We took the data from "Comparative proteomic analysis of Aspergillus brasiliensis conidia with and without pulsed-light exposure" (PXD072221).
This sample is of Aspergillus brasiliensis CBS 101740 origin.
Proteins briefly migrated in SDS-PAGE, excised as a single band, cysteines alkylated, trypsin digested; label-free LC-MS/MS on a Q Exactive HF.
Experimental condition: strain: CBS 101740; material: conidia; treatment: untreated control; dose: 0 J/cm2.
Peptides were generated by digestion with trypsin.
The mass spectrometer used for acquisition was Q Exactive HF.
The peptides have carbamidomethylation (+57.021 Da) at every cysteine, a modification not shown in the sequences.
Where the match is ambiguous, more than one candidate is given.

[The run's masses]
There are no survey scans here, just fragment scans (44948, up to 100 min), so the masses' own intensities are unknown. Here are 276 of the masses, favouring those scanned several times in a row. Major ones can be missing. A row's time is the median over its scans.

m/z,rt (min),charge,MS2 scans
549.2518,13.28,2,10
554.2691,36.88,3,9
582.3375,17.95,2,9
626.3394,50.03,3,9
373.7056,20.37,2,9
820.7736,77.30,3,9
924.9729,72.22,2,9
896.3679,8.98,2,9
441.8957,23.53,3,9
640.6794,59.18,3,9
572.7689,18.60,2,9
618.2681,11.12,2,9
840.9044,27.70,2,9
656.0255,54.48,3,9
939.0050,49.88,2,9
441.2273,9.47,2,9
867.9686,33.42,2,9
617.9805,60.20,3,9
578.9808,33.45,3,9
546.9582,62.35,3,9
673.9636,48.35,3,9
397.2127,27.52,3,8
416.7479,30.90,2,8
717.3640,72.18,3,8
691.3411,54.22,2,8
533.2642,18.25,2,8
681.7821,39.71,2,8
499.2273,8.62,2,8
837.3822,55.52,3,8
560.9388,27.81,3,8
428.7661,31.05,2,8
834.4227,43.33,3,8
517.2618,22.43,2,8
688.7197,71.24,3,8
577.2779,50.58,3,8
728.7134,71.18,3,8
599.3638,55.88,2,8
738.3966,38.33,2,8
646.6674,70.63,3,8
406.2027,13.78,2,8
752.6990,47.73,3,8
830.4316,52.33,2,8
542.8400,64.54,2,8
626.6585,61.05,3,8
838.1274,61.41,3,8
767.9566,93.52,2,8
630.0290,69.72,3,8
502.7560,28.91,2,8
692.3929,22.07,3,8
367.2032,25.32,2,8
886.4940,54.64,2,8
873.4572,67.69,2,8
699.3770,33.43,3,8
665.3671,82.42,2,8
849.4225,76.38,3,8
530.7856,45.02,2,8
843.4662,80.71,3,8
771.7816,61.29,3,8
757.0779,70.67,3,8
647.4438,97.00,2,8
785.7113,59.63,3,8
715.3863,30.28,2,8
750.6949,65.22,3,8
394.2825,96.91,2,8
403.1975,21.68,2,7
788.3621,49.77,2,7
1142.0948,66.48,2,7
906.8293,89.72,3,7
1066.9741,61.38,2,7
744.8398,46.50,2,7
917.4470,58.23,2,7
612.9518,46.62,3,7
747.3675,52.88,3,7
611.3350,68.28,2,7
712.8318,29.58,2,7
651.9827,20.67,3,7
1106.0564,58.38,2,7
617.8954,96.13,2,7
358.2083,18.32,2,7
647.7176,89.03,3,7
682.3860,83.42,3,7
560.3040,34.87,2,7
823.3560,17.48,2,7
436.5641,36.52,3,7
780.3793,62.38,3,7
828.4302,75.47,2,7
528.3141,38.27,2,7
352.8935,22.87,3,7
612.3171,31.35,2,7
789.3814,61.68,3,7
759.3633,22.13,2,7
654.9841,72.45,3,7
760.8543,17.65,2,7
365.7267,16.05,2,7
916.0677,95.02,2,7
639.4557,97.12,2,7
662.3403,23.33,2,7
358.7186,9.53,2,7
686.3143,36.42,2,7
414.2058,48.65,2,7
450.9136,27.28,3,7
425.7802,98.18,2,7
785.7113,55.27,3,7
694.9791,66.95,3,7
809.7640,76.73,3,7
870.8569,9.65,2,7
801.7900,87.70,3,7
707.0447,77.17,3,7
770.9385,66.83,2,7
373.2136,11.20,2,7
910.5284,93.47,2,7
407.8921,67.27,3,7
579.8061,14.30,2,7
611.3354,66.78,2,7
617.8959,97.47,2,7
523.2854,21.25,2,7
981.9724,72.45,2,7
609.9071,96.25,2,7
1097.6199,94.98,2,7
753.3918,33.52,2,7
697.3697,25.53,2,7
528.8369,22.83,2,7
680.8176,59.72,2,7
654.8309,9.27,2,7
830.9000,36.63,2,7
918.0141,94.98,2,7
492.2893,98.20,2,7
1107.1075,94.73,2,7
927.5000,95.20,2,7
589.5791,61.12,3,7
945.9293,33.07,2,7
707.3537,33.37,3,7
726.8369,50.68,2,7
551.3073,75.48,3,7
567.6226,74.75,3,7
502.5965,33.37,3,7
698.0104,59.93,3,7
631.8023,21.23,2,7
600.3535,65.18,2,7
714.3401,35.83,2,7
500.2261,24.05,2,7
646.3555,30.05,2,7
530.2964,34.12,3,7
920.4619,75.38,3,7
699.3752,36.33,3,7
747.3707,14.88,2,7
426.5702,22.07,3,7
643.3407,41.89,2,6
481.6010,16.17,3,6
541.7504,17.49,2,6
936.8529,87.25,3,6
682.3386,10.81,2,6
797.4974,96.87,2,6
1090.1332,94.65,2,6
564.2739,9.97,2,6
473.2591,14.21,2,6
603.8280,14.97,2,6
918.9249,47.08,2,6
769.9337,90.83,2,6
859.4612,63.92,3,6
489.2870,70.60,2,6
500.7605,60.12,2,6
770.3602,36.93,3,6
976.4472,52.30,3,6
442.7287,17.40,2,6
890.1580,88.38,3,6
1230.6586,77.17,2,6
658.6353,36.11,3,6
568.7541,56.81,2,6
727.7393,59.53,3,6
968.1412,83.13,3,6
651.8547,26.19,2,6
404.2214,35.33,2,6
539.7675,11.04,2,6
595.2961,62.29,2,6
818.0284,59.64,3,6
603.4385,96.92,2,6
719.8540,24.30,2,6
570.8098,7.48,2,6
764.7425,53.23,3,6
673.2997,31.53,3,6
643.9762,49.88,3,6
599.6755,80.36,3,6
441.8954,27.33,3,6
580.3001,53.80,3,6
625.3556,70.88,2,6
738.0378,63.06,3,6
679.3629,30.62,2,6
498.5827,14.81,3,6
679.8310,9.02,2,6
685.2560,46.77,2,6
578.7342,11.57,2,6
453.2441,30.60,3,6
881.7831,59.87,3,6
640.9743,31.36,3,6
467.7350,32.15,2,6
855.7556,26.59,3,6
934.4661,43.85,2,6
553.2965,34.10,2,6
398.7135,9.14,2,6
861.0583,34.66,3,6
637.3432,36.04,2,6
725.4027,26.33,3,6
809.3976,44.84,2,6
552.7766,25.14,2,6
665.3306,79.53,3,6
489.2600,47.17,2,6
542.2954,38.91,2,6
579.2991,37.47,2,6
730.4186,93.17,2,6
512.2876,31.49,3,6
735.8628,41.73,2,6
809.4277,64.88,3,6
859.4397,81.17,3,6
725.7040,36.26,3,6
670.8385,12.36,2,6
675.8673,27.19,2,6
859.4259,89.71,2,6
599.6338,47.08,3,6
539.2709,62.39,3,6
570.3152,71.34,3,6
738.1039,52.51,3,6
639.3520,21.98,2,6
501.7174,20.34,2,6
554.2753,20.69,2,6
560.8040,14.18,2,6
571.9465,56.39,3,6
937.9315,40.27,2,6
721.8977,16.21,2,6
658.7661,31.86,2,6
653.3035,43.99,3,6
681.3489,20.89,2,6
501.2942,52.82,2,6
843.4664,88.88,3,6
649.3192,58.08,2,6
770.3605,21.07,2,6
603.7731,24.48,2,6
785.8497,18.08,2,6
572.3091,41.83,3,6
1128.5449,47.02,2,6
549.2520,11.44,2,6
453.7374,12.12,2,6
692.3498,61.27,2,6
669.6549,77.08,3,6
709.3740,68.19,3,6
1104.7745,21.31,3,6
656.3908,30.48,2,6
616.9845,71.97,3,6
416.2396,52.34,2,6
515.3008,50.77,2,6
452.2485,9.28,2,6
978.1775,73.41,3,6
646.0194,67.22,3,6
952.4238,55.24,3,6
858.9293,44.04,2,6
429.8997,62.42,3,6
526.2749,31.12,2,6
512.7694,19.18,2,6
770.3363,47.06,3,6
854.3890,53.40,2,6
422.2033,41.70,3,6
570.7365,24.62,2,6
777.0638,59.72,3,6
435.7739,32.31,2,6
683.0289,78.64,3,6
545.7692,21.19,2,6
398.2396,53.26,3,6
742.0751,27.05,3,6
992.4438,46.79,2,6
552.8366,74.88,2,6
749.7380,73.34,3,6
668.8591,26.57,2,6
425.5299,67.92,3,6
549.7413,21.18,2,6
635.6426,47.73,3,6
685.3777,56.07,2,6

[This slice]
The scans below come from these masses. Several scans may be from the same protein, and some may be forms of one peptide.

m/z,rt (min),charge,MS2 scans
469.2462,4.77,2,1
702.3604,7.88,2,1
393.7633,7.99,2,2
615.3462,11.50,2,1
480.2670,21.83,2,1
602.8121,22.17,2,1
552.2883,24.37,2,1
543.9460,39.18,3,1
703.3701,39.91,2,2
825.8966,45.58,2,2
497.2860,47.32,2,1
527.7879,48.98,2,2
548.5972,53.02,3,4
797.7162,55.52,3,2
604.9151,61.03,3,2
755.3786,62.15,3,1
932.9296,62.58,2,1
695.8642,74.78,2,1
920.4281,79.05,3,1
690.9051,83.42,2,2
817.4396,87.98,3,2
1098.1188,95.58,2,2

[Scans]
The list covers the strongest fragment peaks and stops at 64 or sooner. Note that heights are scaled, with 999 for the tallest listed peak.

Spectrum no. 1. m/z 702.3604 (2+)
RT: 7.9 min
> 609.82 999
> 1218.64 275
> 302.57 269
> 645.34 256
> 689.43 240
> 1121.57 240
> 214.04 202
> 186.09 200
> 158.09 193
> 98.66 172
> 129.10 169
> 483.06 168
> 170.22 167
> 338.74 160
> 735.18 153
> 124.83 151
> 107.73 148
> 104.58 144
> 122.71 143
Hits:
- NAPTSDEKTTALR	0.90
Interpreted peaks:
> 609.82 999 = y(11)(2+)
> 1218.64 275 = y(11)
> 302.57 269 = ?
> 645.34 256 = y(12)(2+)
> 689.43 240 = y(6)
> 1121.57 240 = y(10)
> 214.04 202 = ?
> 186.09 200 = b(2)
> 158.09 193 = a(2)
> 98.66 172 = ?
> 129.10 169 = ?
> 483.06 168 = ?
> 170.22 167 = ?
> 338.74 160 = ?
> 735.18 153 = ?
> 124.83 151 = ?
> 107.73 148 = ?
> 104.58 144 = ?
> 122.71 143 = ?

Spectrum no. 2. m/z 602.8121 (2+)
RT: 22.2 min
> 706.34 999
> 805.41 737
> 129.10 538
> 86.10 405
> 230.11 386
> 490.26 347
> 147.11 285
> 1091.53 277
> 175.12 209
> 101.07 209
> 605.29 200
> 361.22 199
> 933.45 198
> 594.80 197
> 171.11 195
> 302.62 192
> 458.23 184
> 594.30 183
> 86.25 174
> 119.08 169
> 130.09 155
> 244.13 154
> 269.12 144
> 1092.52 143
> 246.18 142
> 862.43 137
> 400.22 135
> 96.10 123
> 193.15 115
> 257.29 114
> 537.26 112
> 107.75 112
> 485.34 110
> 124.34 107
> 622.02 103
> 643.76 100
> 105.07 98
Hits: unassigned

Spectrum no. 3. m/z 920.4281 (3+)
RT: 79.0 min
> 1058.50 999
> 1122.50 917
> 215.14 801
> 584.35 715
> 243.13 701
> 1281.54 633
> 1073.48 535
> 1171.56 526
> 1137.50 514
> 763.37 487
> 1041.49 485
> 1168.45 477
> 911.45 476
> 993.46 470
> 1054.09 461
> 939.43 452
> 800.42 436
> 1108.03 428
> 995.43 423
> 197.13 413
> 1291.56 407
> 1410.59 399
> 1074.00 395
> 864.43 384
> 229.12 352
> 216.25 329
Hits: no reliable match

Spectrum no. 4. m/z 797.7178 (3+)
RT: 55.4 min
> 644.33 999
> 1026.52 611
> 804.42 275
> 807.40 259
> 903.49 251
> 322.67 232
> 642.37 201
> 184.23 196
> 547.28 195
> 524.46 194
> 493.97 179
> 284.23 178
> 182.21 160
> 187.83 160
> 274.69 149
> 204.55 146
Hits:
- KDLYGNIVMSGGTTM(ox)YPGISDR	0.35
- KDLYGNIVM(ox)SGGTTMYPGISDR	0.20
Same sequence; the site is what is uncertain.
Interpreted peaks for the leading candidate:
> 644.33 999 = y(6)
> 1026.52 611 = ?
> 804.42 275 = b(7)
> 807.40 259 = y(7)
> 903.49 251 = b(8)
> 322.67 232 = y(6)(2+)
> 642.37 201 = ?
> 184.23 196 = ?
> 547.28 195 = y(5)
> 524.46 194 = ?
> 493.97 179 = ?
> 284.23 178 = ?
> 182.21 160 = ?
> 187.83 160 = ?
> 274.69 149 = ?
> 204.55 146 = ?

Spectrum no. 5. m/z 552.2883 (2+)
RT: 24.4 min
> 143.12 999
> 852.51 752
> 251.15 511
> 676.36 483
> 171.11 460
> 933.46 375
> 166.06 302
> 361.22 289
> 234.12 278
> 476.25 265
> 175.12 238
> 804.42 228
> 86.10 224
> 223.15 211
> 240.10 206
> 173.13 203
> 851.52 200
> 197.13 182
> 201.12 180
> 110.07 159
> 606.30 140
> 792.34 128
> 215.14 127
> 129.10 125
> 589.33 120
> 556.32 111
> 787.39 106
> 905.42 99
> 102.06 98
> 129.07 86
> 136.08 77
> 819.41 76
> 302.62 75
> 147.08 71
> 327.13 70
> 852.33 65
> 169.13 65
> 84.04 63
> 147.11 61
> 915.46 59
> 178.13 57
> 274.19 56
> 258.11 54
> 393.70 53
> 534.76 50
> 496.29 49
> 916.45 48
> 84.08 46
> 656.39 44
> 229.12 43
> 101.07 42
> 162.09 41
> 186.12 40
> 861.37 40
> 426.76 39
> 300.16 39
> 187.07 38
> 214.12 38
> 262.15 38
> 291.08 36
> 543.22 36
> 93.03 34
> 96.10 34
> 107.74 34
Hits:
- AVEQSLDSVR	0.99
Interpreted peaks:
> 143.12 999 = a(2)
> 852.51 752 = ?
> 251.15 511 = ?
> 676.36 483 = y(6)
> 171.11 460 = b(2)
> 933.46 375 = y(8)
> 166.06 302 = ?
> 361.22 289 = y(3)
> 234.12 278 = ?
> 476.25 265 = y(4)
> 175.12 238 = y(1)
> 804.42 228 = y(7)
> 86.10 224 = immonium L/I
> 223.15 211 = ?
> 240.10 206 = internal-EQ-H2O
> 173.13 203 = internal-SL-CO
> 851.52 200 = ?
> 197.13 182 = ?
> 201.12 180 = internal-SL
> 110.07 159 = ?
> 606.30 140 = ?
> 792.34 128 = ?
> 215.14 127 = ?
> 129.10 125 = ?
> 589.33 120 = y(5)
> 556.32 111 = ?
> 787.39 106 = y(7)-NH3
> 905.42 99 = ?
> 102.06 98 = immonium E
> 129.07 86 = ?
> 136.08 77 = ?
> 819.41 76 = ?
> 302.62 75 = ?
> 147.08 71 = ?
> 327.13 70 = ?
> 852.33 65 = ?
> 169.13 65 = ?
> 84.04 63 = immonium E-H2O
> 147.11 61 = ?
> 915.46 59 = y(8)-H2O
> 178.13 57 = ?
> 274.19 56 = y(2)
> 258.11 54 = internal-EQ
> 393.70 53 = y(7)-H2O(2+)
> 534.76 50 = ?
> 496.29 49 = ?
> 916.45 48 = ?
> 84.08 46 = ?
> 656.39 44 = ?
> 229.12 43 = internal-VE
> 101.07 42 = immonium Q
> 162.09 41 = ?
> 186.12 40 = ?
> 861.37 40 = ?
> 426.76 39 = ?
> 300.16 39 = b(3)
> 187.07 38 = ?
> 214.12 38 = ?
> 262.15 38 = ?
> 291.08 36 = ?
> 543.22 36 = ?
> 93.03 34 = ?
> 96.10 34 = ?
> 107.74 34 = ?

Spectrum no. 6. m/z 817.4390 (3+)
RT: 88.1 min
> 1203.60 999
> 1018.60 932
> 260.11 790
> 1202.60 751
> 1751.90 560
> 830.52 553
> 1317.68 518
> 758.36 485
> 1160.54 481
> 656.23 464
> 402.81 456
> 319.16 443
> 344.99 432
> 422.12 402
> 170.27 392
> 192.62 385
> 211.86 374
Hits:
- AGMIADAGALAASGFQSTSGLLSLLK	0.60
Interpreted peaks:
> 1203.60 999 = ?
> 1018.60 932 = y(10)
> 260.11 790 = b(3)
> 1202.60 751 = ?
> 1751.90 560 = ?
> 830.52 553 = y(8)
> 1317.68 518 = ?
> 758.36 485 = b(9)
> 1160.54 481 = ?
> 656.23 464 = ?
> 402.81 456 = ?
> 319.16 443 = ?
> 344.99 432 = ?
> 422.12 402 = ?
> 170.27 392 = ?
> 192.62 385 = ?
> 211.86 374 = ?

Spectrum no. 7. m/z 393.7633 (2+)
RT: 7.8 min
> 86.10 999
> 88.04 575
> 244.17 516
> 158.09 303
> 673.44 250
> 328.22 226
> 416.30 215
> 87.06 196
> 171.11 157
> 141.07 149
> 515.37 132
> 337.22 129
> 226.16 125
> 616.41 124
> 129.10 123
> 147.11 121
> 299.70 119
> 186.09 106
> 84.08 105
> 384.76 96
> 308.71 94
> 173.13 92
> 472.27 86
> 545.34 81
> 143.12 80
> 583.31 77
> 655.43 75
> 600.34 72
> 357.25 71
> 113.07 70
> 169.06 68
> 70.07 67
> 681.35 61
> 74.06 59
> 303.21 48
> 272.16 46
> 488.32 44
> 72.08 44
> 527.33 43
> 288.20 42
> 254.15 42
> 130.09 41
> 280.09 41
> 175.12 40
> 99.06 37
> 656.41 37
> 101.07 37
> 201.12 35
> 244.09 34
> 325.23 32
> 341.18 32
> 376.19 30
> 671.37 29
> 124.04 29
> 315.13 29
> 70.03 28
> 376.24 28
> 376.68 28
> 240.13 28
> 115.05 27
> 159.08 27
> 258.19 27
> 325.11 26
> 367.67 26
Hits:
- LGTKVLR	0.55
Interpreted peaks:
> 86.10 999 = immonium L/I
> 88.04 575 = ?
> 244.17 516 = a(3)
> 158.09 303 = y(1)-NH3
> 673.44 250 = y(6)
> 328.22 226 = y(6)-H2O(2+)
> 416.30 215 = ?
> 87.06 196 = ?
> 171.11 157 = b(2)
> 141.07 149 = internal-GT-H2O
> 515.37 132 = y(4)
> 337.22 129 = y(6)(2+)
> 226.16 125 = ?
> 616.41 124 = y(5)
> 129.10 123 = ?
> 147.11 121 = ?
> 299.70 119 = y(5)-H2O(2+)
> 186.09 106 = ?
> 84.08 105 = immonium K-NH3
> 384.76 96 = precursor-H2O(2+)
> 308.71 94 = y(5)(2+)
> 173.13 92 = ?
> 472.27 86 = ?
> 545.34 81 = ?
> 143.12 80 = a(2)
> 583.31 77 = ?
> 655.43 75 = y(6)-H2O
> 600.34 72 = ?
> 357.25 71 = ?
> 113.07 70 = ?
> 169.06 68 = ?
> 70.07 67 = ?
> 681.35 61 = ?
> 74.06 59 = immonium T
> 303.21 48 = ?
> 272.16 46 = b(3)
> 488.32 44 = ?
> 72.08 44 = immonium V
> 527.33 43 = ?
> 288.20 42 = y(2)
> 254.15 42 = b(3)-H2O
> 130.09 41 = ?
> 280.09 41 = ?
> 175.12 40 = y(1)
> 99.06 37 = ?
> 656.41 37 = y(6)-NH3
> 101.07 37 = ?
> 201.12 35 = ?
> 244.09 34 = ?
> 325.23 32 = ?
> 341.18 32 = ?
> 376.19 30 = ?
> 671.37 29 = ?
> 124.04 29 = ?
> 315.13 29 = ?
> 70.03 28 = ?
> 376.24 28 = ?
> 376.68 28 = ?
> 240.13 28 = ?
> 115.05 27 = ?
> 159.08 27 = internal-GT
> 258.19 27 = y(4)(2+)
> 325.11 26 = ?
> 367.67 26 = ?

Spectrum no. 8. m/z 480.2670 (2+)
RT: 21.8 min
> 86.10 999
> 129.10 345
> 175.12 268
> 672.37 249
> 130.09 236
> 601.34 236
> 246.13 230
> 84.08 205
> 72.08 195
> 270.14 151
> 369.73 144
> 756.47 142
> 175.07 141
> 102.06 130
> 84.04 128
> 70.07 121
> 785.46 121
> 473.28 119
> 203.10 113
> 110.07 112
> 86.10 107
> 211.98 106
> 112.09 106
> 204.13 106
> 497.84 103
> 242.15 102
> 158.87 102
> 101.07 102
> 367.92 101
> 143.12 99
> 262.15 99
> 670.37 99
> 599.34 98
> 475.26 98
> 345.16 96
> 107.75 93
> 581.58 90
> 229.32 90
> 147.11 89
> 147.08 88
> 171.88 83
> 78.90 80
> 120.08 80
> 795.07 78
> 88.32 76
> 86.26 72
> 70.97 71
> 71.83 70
Hits:
- SSLAQLQGR	0.99
Interpreted peaks:
> 86.10 999 = immonium L/I
> 129.10 345 = ?
> 175.12 268 = y(1)
> 672.37 249 = y(6)
> 130.09 236 = ?
> 601.34 236 = y(5)
> 246.13 230 = ?
> 84.08 205 = ?
> 72.08 195 = ?
> 270.14 151 = b(3)-H2O
> 369.73 144 = ?
> 756.47 142 = ?
> 175.07 141 = b(2)
> 102.06 130 = ?
> 84.04 128 = immonium Q-NH3
> 70.07 121 = ?
> 785.46 121 = y(7)
> 473.28 119 = y(4)
> 203.10 113 = ?
> 110.07 112 = ?
> 86.10 107 = ?
> 211.98 106 = ?
> 112.09 106 = immonium R-NH3
> 204.13 106 = ?
> 497.84 103 = ?
> 242.15 102 = ?
> 158.87 102 = ?
> 101.07 102 = immonium Q
> 367.92 101 = ?
> 143.12 99 = ?
> 262.15 99 = ?
> 670.37 99 = ?
> 599.34 98 = ?
> 475.26 98 = ?
> 345.16 96 = ?
> 107.75 93 = ?
> 581.58 90 = ?
> 229.32 90 = ?
> 147.11 89 = ?
> 147.08 88 = a(2)
> 171.88 83 = ?
> 78.90 80 = ?
> 120.08 80 = ?
> 795.07 78 = ?
> 88.32 76 = ?
> 86.26 72 = ?
> 70.97 71 = ?
> 71.83 70 = ?

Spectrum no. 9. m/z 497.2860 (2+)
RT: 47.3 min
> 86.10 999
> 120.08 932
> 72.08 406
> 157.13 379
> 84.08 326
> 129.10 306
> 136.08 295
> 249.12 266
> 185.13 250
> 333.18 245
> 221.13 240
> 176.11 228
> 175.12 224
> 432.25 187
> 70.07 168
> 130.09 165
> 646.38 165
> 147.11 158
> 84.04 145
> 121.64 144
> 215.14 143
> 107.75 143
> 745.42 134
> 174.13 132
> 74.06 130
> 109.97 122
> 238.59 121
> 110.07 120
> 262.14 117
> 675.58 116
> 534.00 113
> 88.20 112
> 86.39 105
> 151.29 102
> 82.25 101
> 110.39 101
Hits:
- FTVTLVADK	0.99
Interpreted peaks:
> 86.10 999 = immonium L/I
> 120.08 932 = immonium F
> 72.08 406 = immonium V
> 157.13 379 = ?
> 84.08 326 = immonium K-NH3
> 129.10 306 = y(1)-H2O
> 136.08 295 = ?
> 249.12 266 = b(2)
> 185.13 250 = ?
> 333.18 245 = y(3)
> 221.13 240 = a(2)
> 176.11 228 = ?
> 175.12 224 = ?
> 432.25 187 = y(4)
> 70.07 168 = ?
> 130.09 165 = y(1)-NH3
> 646.38 165 = y(6)
> 147.11 158 = y(1)
> 84.04 145 = ?
> 121.64 144 = ?
> 215.14 143 = internal-TL
> 107.75 143 = ?
> 745.42 134 = ?
> 174.13 132 = ?
> 74.06 130 = immonium T
> 109.97 122 = ?
> 238.59 121 = ?
> 110.07 120 = ?
> 262.14 117 = y(2)
> 675.58 116 = ?
> 534.00 113 = ?
> 88.20 112 = ?
> 86.39 105 = ?
> 151.29 102 = ?
> 82.25 101 = ?
> 110.39 101 = ?

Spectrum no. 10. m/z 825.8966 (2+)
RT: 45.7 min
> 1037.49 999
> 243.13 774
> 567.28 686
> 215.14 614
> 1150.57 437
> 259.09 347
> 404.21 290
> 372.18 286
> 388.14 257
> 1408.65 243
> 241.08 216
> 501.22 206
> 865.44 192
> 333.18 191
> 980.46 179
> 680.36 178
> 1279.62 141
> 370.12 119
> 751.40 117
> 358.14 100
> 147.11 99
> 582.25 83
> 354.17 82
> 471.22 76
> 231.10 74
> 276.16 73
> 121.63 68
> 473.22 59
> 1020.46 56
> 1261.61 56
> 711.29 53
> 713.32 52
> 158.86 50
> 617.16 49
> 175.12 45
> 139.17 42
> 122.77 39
Hits: unidentified

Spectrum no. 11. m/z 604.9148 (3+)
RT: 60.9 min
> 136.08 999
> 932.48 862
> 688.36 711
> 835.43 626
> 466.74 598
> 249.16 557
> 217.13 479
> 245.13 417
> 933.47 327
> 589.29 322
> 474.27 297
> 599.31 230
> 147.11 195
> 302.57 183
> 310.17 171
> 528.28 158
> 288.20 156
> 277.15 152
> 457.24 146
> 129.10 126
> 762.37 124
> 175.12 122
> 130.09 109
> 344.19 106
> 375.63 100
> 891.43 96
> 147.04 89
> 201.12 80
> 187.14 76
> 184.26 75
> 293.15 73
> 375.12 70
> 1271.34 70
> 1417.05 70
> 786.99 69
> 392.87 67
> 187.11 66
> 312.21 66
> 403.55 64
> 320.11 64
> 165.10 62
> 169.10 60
Hits: no peptide assigned
A peptide near this m/z would explain some peaks: LYPFVDGEIR, charge 2, m/z 604.82; its peaks: y(1) 175.12, b(2) 277.15, y(2) 288.20, y(4) 474.27, y(5) 589.29, y(6) 688.36, y(7) 835.43, y(8) 932.48

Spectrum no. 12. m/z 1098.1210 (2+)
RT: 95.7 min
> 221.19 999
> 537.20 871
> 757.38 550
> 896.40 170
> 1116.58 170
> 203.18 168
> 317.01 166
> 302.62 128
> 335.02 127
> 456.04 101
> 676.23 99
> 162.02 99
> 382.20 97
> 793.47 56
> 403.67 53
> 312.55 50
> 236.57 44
Hits: no confident match

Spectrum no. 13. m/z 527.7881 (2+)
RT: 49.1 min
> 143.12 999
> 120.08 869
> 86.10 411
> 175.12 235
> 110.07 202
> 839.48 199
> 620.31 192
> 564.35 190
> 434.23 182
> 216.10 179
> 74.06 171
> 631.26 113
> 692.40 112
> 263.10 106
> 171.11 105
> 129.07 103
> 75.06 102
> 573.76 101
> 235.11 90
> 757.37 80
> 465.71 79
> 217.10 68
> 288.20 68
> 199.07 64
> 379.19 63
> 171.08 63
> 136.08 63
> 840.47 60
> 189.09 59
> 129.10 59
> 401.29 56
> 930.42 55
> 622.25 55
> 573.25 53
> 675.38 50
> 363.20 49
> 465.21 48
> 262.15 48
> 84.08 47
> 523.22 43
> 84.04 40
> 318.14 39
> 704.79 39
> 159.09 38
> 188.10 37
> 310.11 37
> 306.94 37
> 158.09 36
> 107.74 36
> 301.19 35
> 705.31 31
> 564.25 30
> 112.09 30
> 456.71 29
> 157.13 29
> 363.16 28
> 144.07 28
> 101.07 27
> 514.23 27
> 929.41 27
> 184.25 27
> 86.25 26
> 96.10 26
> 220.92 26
Hits:
- TNFQYILR	0.99
Interpreted peaks:
> 143.12 999 = ?
> 120.08 869 = immonium F
> 86.10 411 = immonium L/I
> 175.12 235 = y(1)
> 110.07 202 = ?
> 839.48 199 = y(6)
> 620.31 192 = ?
> 564.35 190 = y(4)
> 434.23 182 = ?
> 216.10 179 = b(2)
> 74.06 171 = a(1)
> 631.26 113 = ?
> 692.40 112 = y(5)
> 263.10 106 = ?
> 171.11 105 = ?
> 129.07 103 = ?
> 75.06 102 = ?
> 573.76 101 = ?
> 235.11 90 = ?
> 757.37 80 = ?
> 465.71 79 = ?
> 217.10 68 = ?
> 288.20 68 = y(2)
> 199.07 64 = b(2)-NH3
> 379.19 63 = ?
> 171.08 63 = ?
> 136.08 63 = immonium Y
> 840.47 60 = ?
> 189.09 59 = ?
> 129.10 59 = ?
> 401.29 56 = y(3)
> 930.42 55 = ?
> 622.25 55 = ?
> 573.25 53 = ?
> 675.38 50 = y(5)-NH3
> 363.20 49 = ?
> 465.21 48 = ?
> 262.15 48 = ?
> 84.08 47 = ?
> 523.22 43 = ?
> 84.04 40 = immonium Q-NH3
> 318.14 39 = ?
> 704.79 39 = ?
> 159.09 38 = ?
> 188.10 37 = a(2)
> 310.11 37 = ?
> 306.94 37 = ?
> 158.09 36 = y(1)-NH3
> 107.74 36 = ?
> 301.19 35 = ?
> 705.31 31 = ?
> 564.25 30 = ?
> 112.09 30 = immonium R-NH3
> 456.71 29 = ?
> 157.13 29 = ?
> 363.16 28 = ?
> 144.07 28 = ?
> 101.07 27 = immonium Q
> 514.23 27 = ?
> 929.41 27 = ?
> 184.25 27 = ?
> 86.25 26 = ?
> 96.10 26 = ?
> 220.92 26 = ?

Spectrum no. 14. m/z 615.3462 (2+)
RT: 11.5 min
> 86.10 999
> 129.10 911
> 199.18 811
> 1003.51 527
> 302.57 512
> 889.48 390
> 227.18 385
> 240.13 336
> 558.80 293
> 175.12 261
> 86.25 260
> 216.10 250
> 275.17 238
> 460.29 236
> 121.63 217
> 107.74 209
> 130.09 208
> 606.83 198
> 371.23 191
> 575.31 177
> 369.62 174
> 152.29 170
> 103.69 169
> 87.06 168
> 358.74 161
Hits:
- LLNTNVDGKQK	0.99
Interpreted peaks:
> 86.10 999 = immonium L/I
> 129.10 911 = y(1)-H2O
> 199.18 811 = a(2)
> 1003.51 527 = y(9)
> 302.57 512 = ?
> 889.48 390 = y(8)
> 227.18 385 = b(2)
> 240.13 336 = ?
> 558.80 293 = y(10)(2+)
> 175.12 261 = ?
> 86.25 260 = ?
> 216.10 250 = internal-NT
> 275.17 238 = y(2)
> 460.29 236 = y(4)
> 121.63 217 = ?
> 107.74 209 = ?
> 130.09 208 = y(1)-NH3
> 606.83 198 = precursor-NH3(2+)
> 371.23 191 = ?
> 575.31 177 = y(5)
> 369.62 174 = ?
> 152.29 170 = ?
> 103.69 169 = ?
> 87.06 168 = immonium N
> 358.74 161 = ?

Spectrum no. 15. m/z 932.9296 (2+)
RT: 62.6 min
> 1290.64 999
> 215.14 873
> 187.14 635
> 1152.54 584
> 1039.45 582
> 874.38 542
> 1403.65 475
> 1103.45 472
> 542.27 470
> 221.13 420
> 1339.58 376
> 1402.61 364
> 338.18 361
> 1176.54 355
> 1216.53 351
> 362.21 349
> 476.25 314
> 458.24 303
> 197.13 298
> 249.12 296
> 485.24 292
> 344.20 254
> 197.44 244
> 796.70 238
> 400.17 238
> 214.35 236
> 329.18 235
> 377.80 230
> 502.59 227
Hits:
- LTFTGELNDNM(ox)AGFYR	0.99
Interpreted peaks:
> 1290.64 999 = ?
> 215.14 873 = b(2)
> 187.14 635 = a(2)
> 1152.54 584 = y(10)-CH4SO
> 1039.45 582 = y(9)-CH4SO
> 874.38 542 = y(7)
> 1403.65 475 = ?
> 1103.45 472 = y(9)
> 542.27 470 = y(4)
> 221.13 420 = internal-TF-CO
> 1339.58 376 = ?
> 1402.61 364 = y(12)
> 338.18 361 = y(2)
> 1176.54 355 = ?
> 1216.53 351 = y(10)
> 362.21 349 = b(3)
> 476.25 314 = ?
> 458.24 303 = ?
> 197.13 298 = b(2)-H2O
> 249.12 296 = internal-TF
> 485.24 292 = y(3)
> 344.20 254 = b(3)-H2O
> 197.44 244 = ?
> 796.70 238 = ?
> 400.17 238 = ?
> 214.35 236 = ?
> 329.18 235 = ?
> 377.80 230 = ?
> 502.59 227 = ?

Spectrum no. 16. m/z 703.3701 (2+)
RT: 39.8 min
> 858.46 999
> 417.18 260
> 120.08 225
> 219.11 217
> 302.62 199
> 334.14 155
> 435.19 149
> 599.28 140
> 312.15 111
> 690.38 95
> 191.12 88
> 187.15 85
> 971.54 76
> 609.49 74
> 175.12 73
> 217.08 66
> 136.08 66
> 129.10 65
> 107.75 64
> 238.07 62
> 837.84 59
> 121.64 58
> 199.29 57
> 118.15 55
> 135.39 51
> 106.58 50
Hits:
- FADTIPAGSSAQLK	0.90
Interpreted peaks:
> 858.46 999 = y(9)
> 417.18 260 = b(4)-H2O
> 120.08 225 = immonium F
> 219.11 217 = b(2)
> 302.62 199 = ?
> 334.14 155 = b(3)
> 435.19 149 = b(4)
> 599.28 140 = ?
> 312.15 111 = ?
> 690.38 95 = y(7)
> 191.12 88 = a(2)
> 187.15 85 = ?
> 971.54 76 = y(10)
> 609.49 74 = ?
> 175.12 73 = ?
> 217.08 66 = internal-DT
> 136.08 66 = ?
> 129.10 65 = y(1)-H2O
> 107.75 64 = ?
> 238.07 62 = ?
> 837.84 59 = ?
> 121.64 58 = ?
> 199.29 57 = ?
> 118.15 55 = ?
> 135.39 51 = ?
> 106.58 50 = ?

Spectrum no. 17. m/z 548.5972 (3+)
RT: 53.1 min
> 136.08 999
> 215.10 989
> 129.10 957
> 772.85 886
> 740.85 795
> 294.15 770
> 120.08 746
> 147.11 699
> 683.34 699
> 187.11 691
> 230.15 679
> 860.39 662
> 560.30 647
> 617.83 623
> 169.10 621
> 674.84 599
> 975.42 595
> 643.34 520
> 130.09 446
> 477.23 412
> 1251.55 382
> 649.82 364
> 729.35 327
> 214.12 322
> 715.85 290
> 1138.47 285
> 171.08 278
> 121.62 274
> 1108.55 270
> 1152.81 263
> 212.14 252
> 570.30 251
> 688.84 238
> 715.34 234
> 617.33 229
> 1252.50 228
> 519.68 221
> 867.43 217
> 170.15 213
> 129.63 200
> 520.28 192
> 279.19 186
Hits:
- VDMAGRDLTDYLM(ox)K	0.90
Interpreted peaks:
> 136.08 999 = immonium Y
> 215.10 989 = b(2)
> 129.10 957 = y(1)-H2O
> 772.85 886 = y(13)(2+)
> 740.85 795 = y(13)-CH4SO(2+)
> 294.15 770 = y(2)
> 120.08 746 = ?
> 147.11 699 = y(1)
> 683.34 699 = y(12)-CH4SO(2+)
> 187.11 691 = a(2)
> 230.15 679 = y(2)-CH4SO
> 860.39 662 = ?
> 560.30 647 = ?
> 617.83 623 = y(11)-CH4SO(2+)
> 169.10 621 = ?
> 674.84 599 = ?
> 975.42 595 = ?
> 643.34 520 = ?
> 130.09 446 = y(1)-NH3
> 477.23 412 = y(12)(3+)
> 1251.55 382 = ?
> 649.82 364 = y(11)(2+)
> 729.35 327 = ?
> 214.12 322 = ?
> 715.85 290 = y(12)(2+)+i
> 1138.47 285 = ?
> 171.08 278 = ?
> 121.62 274 = ?
> 1108.55 270 = ?
> 1152.81 263 = ?
> 212.14 252 = ?
> 570.30 251 = y(4)
> 688.84 238 = ?
> 715.34 234 = y(12)(2+)
> 617.33 229 = ?
> 1252.50 228 = ?
> 519.68 221 = ?
> 867.43 217 = ?
> 170.15 213 = ?
> 129.63 200 = ?
> 520.28 192 = ?
> 279.19 186 = ?

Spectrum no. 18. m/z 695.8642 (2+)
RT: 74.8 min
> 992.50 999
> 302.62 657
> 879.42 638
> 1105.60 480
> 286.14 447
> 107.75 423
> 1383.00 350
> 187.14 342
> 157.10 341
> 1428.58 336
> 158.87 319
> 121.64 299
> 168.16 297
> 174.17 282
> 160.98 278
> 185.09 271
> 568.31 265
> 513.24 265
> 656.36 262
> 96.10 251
Hits:
- VGEILDEALFER	0.90
Interpreted peaks:
> 992.50 999 = y(8)
> 302.62 657 = ?
> 879.42 638 = y(7)
> 1105.60 480 = ?
> 286.14 447 = b(3)
> 107.75 423 = ?
> 1383.00 350 = ?
> 187.14 342 = ?
> 157.10 341 = b(2)
> 1428.58 336 = ?
> 158.87 319 = ?
> 121.64 299 = ?
> 168.16 297 = ?
> 174.17 282 = ?
> 160.98 278 = ?
> 185.09 271 = ?
> 568.31 265 = ?
> 513.24 265 = ?
> 656.36 262 = ?
> 96.10 251 = ?

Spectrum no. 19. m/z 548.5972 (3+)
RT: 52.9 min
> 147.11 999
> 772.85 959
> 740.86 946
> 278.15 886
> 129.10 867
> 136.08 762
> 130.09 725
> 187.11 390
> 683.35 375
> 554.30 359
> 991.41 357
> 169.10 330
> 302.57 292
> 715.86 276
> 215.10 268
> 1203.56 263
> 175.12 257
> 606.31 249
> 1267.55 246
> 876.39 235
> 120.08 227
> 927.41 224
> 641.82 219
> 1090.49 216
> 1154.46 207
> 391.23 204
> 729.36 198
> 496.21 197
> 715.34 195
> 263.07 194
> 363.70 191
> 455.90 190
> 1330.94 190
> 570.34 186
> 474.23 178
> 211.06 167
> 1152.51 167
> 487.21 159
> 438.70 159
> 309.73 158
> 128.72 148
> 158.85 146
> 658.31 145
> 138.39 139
Same precursor as scan 17 and at about the same time. A modification may sit on another residue here, which would move the fragments between the two sites. Recurring here: that scan's b(2), y(1), y(12)(2+) and y(13)(2+).
Hits:
- VDM(ox)AGRDLTDYLMK	0.99
Interpreted peaks:
> 147.11 999 = y(1)
> 772.85 959 = y(13)(2+)
> 740.86 946 = y(13)-CH4SO(2+)
> 278.15 886 = y(2)
> 129.10 867 = y(1)-H2O
> 136.08 762 = immonium Y
> 130.09 725 = y(1)-NH3
> 187.11 390 = a(2)
> 683.35 375 = y(12)-CH4SO(2+)
> 554.30 359 = y(4)
> 991.41 357 = ?
> 169.10 330 = ?
> 302.57 292 = ?
> 715.86 276 = ?
> 215.10 268 = b(2)
> 1203.56 263 = ?
> 175.12 257 = ?
> 606.31 249 = y(10)(2+)
> 1267.55 246 = ?
> 876.39 235 = ?
> 120.08 227 = ?
> 927.41 224 = ?
> 641.82 219 = y(11)(2+)
> 1090.49 216 = b(10)
> 1154.46 207 = ?
> 391.23 204 = y(3)
> 729.36 198 = ?
> 496.21 197 = ?
> 715.34 195 = y(12)(2+)
> 263.07 194 = internal-DM(ox)
> 363.70 191 = ?
> 455.90 190 = ?
> 1330.94 190 = ?
> 570.34 186 = ?
> 474.23 178 = ?
> 211.06 167 = ?
> 1152.51 167 = ?
> 487.21 159 = ?
> 438.70 159 = ?
> 309.73 158 = ?
> 128.72 148 = ?
> 158.85 146 = ?
> 658.31 145 = ?
> 138.39 139 = ?

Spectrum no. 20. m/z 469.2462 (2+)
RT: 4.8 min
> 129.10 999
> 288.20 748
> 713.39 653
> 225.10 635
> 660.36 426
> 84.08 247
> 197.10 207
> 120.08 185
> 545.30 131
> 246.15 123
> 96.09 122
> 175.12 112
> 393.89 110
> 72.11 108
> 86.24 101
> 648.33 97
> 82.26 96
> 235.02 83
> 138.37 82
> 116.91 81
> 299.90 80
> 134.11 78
Hits:
- SHPAGIEAR	0.99
Interpreted peaks:
> 129.10 999 = ?
> 288.20 748 = ?
> 713.39 653 = y(7)
> 225.10 635 = b(2)
> 660.36 426 = ?
> 84.08 247 = ?
> 197.10 207 = a(2)
> 120.08 185 = ?
> 545.30 131 = y(5)
> 246.15 123 = y(2)
> 96.09 122 = ?
> 175.12 112 = y(1)
> 393.89 110 = ?
> 72.11 108 = ?
> 86.24 101 = ?
> 648.33 97 = ?
> 82.26 96 = ?
> 235.02 83 = ?
> 138.37 82 = ?
> 116.91 81 = ?
> 299.90 80 = ?
> 134.11 78 = ?

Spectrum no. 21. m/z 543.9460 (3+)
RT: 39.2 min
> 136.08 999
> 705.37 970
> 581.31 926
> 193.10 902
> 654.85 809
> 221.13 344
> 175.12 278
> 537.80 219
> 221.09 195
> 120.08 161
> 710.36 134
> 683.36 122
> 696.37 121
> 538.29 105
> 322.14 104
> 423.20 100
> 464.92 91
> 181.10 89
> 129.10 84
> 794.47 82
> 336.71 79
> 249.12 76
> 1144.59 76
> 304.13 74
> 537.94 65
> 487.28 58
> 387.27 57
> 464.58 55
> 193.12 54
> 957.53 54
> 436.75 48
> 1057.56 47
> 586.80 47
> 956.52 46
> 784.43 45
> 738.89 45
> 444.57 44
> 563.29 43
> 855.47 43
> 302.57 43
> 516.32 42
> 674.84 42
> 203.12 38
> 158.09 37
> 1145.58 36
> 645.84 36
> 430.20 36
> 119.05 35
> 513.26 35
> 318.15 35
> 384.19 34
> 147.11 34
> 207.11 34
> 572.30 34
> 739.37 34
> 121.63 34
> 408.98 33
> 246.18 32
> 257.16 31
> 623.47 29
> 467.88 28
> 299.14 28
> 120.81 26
Hits:
- GYTFSTTAEREIVR	0.99
Interpreted peaks:
> 136.08 999 = immonium Y
> 705.37 970 = y(12)(2+)
> 581.31 926 = y(10)(2+)
> 193.10 902 = a(2)
> 654.85 809 = y(11)(2+)
> 221.13 344 = internal-TF-CO
> 175.12 278 = y(1)
> 537.80 219 = y(9)(2+)
> 221.09 195 = b(2)
> 120.08 161 = immonium F
> 710.36 134 = ?
> 683.36 122 = ?
> 696.37 121 = y(12)-H2O(2+)
> 538.29 105 = ?
> 322.14 104 = b(3)
> 423.20 100 = ?
> 464.92 91 = ?
> 181.10 89 = ?
> 129.10 84 = ?
> 794.47 82 = ?
> 336.71 79 = y(5)(2+)
> 249.12 76 = internal-TF
> 1144.59 76 = y(10)-NH3
> 304.13 74 = b(3)-H2O
> 537.94 65 = precursor-H2O(3+)
> 487.28 58 = y(8)(2+)
> 387.27 57 = y(3)
> 464.58 55 = ?
> 193.12 54 = ?
> 957.53 54 = y(8)-NH3+i
> 436.75 48 = y(7)(2+)
> 1057.56 47 = y(9)-NH3
> 586.80 47 = ?
> 956.52 46 = y(8)-NH3
> 784.43 45 = y(6)-NH3
> 738.89 45 = ?
> 444.57 44 = ?
> 563.29 43 = ?
> 855.47 43 = y(7)-NH3
> 302.57 43 = ?
> 516.32 42 = y(4)
> 674.84 42 = ?
> 203.12 38 = ?
> 158.09 37 = y(1)-NH3
> 1145.58 36 = ?
> 645.84 36 = y(11)-H2O(2+)
> 430.20 36 = ?
> 119.05 35 = ?
> 513.26 35 = ?
> 318.15 35 = ?
> 384.19 34 = ?
> 147.11 34 = ?
> 207.11 34 = ?
> 572.30 34 = y(10)-H2O(2+)
> 739.37 34 = ?
> 121.63 34 = ?
> 408.98 33 = ?
> 246.18 32 = ?
> 257.16 31 = y(2)-NH3
> 623.47 29 = ?
> 467.88 28 = ?
> 299.14 28 = ?
> 120.81 26 = ?

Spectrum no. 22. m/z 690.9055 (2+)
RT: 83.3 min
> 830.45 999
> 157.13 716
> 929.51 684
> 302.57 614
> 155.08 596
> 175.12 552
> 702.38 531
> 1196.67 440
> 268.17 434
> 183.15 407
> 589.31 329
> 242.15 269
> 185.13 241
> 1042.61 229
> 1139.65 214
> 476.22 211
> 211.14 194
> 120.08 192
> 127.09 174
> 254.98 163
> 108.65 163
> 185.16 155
Hits:
- ALGPLVQLIWDR	0.99
Interpreted peaks:
> 830.45 999 = y(6)
> 157.13 716 = a(2)
> 929.51 684 = y(7)
> 302.57 614 = ?
> 155.08 596 = internal-GP
> 175.12 552 = y(1)
> 702.38 531 = y(5)
> 1196.67 440 = y(10)
> 268.17 434 = internal-LGP
> 183.15 407 = internal-PL-CO
> 589.31 329 = y(4)
> 242.15 269 = b(3)
> 185.13 241 = b(2)
> 1042.61 229 = y(8)
> 1139.65 214 = y(9)
> 476.22 211 = y(3)
> 211.14 194 = internal-PL
> 120.08 192 = ?
> 127.09 174 = internal-GP-CO
> 254.98 163 = ?
> 108.65 163 = ?
> 185.16 155 = ?

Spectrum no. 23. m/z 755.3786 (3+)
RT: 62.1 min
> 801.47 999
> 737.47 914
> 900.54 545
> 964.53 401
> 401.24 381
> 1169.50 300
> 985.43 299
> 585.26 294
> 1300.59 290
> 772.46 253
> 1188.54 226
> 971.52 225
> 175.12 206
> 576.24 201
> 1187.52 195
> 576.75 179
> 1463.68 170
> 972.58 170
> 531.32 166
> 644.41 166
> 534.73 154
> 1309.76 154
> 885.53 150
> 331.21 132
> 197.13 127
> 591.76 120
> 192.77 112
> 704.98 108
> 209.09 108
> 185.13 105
Hits:
- TGDVRPDEDTTLYPVM(ox)LGLR	0.90
Interpreted peaks:
> 801.47 999 = y(7)
> 737.47 914 = y(7)-CH4SO
> 900.54 545 = ?
> 964.53 401 = y(8)
> 401.24 381 = y(7)(2+)
> 1169.50 300 = b(11)-H2O
> 985.43 299 = b(9)
> 585.26 294 = b(11)-H2O(2+)
> 1300.59 290 = b(12)
> 772.46 253 = ?
> 1188.54 226 = ?
> 971.52 225 = ?
> 175.12 206 = y(1)
> 576.24 201 = ?
> 1187.52 195 = b(11)
> 576.75 179 = ?
> 1463.68 170 = b(13)
> 972.58 170 = ?
> 531.32 166 = ?
> 644.41 166 = ?
> 534.73 154 = b(10)-H2O(2+)
> 1309.76 154 = ?
> 885.53 150 = ?
> 331.21 132 = ?
> 197.13 127 = internal-PV
> 591.76 120 = ?
> 192.77 112 = ?
> 704.98 108 = ?
> 209.09 108 = ?
> 185.13 105 = ?

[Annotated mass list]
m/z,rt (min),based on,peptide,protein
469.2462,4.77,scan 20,SHPAGIEAR,Aminopeptidase (A0A1L9UHS6)
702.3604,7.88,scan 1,NAPTSDEKTTALR,Aminopeptidase (A0A1L9UHS6)
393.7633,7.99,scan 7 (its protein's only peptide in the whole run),LGTKVLR (uncertain),"Glucose-methanol-choline oxidoreductase N-terminal domain-containing protein (A0A1L9UW87), if the peptide is right (rests on one peptide)"
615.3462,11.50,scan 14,LLNTNVDGKQK,Ribosomal protein S13p/S18e (A0A1L9UNP1)
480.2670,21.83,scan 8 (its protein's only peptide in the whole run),SSLAQLQGR,"uS12 prolyl 3,4-dihydroxylase (A0A1L9UBF4) (rests on one peptide)"
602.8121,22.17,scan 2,not assigned,-
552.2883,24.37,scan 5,AVEQSLDSVR,Aminopeptidase (A0A1L9UHS6)
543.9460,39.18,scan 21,GYTFSTTAEREIVR,"Actin, gamma (A0A1L9UBY1)"
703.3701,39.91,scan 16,FADTIPAGSSAQLK,Aminopeptidase (A0A1L9UHS6)
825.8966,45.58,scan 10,not assigned,-
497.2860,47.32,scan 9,FTVTLVADK,Aminopeptidase (A0A1L9UHS6)
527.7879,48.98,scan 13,TNFQYILR,Ribosomal protein S13p/S18e (A0A1L9UNP1)
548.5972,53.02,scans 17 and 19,VDM(ox)AGRDLTDYLMK,"Actin, gamma (A0A1L9UBY1)"
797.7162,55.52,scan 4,KDLYGNIVMSGGTTM(ox)YPGISDR (only a guess),"Actin, gamma (A0A1L9UBY1), if the peptide is right"
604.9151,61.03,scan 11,not assigned,-
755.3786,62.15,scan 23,TGDVRPDEDTTLYPVM(ox)LGLR,Aminopeptidase (A0A1L9UHS6)
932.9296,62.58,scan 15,LTFTGELNDNM(ox)AGFYR,Aminopeptidase (A0A1L9UHS6)
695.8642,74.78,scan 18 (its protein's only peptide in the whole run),VGEILDEALFER,Adenylosuccinate synthetase (A0A1L9URJ0) (rests on one peptide)
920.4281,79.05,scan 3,not assigned,-
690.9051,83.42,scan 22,ALGPLVQLIWDR,Citrate synthase (A0A1L9UBK7)
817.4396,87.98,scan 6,AGMIADAGALAASGFQSTSGLLSLLK (uncertain),"Aminopeptidase (A0A1L9UHS6), if the peptide is right"
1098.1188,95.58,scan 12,not assigned,-

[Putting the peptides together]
- Scans 1, 5, 9, 15, 16, 20 and 23: 7 peptides of Aminopeptidase (ASPBRDRAFT_55767, A0A1L9UHS6). These scans cover residues 101-130, 169-177, 494-513, 732-744, 781-789 and 846-855 of its 881 residues. Scan 6 may belong here too.
- Scans 13 and 14: 2 peptides of Ribosomal protein S13p/S18e (ASPBRDRAFT_205622, A0A1L9UNP1). These scans cover residues 14-32 of its 160 residues.
- Scans 17, 19 and 21: 2 peptides of Actin, gamma (ASPBRDRAFT_46489, A0A1L9UBY1). These scans cover residues 178-191 and 197-210 of its 375 residues. Scan 4 may belong here too.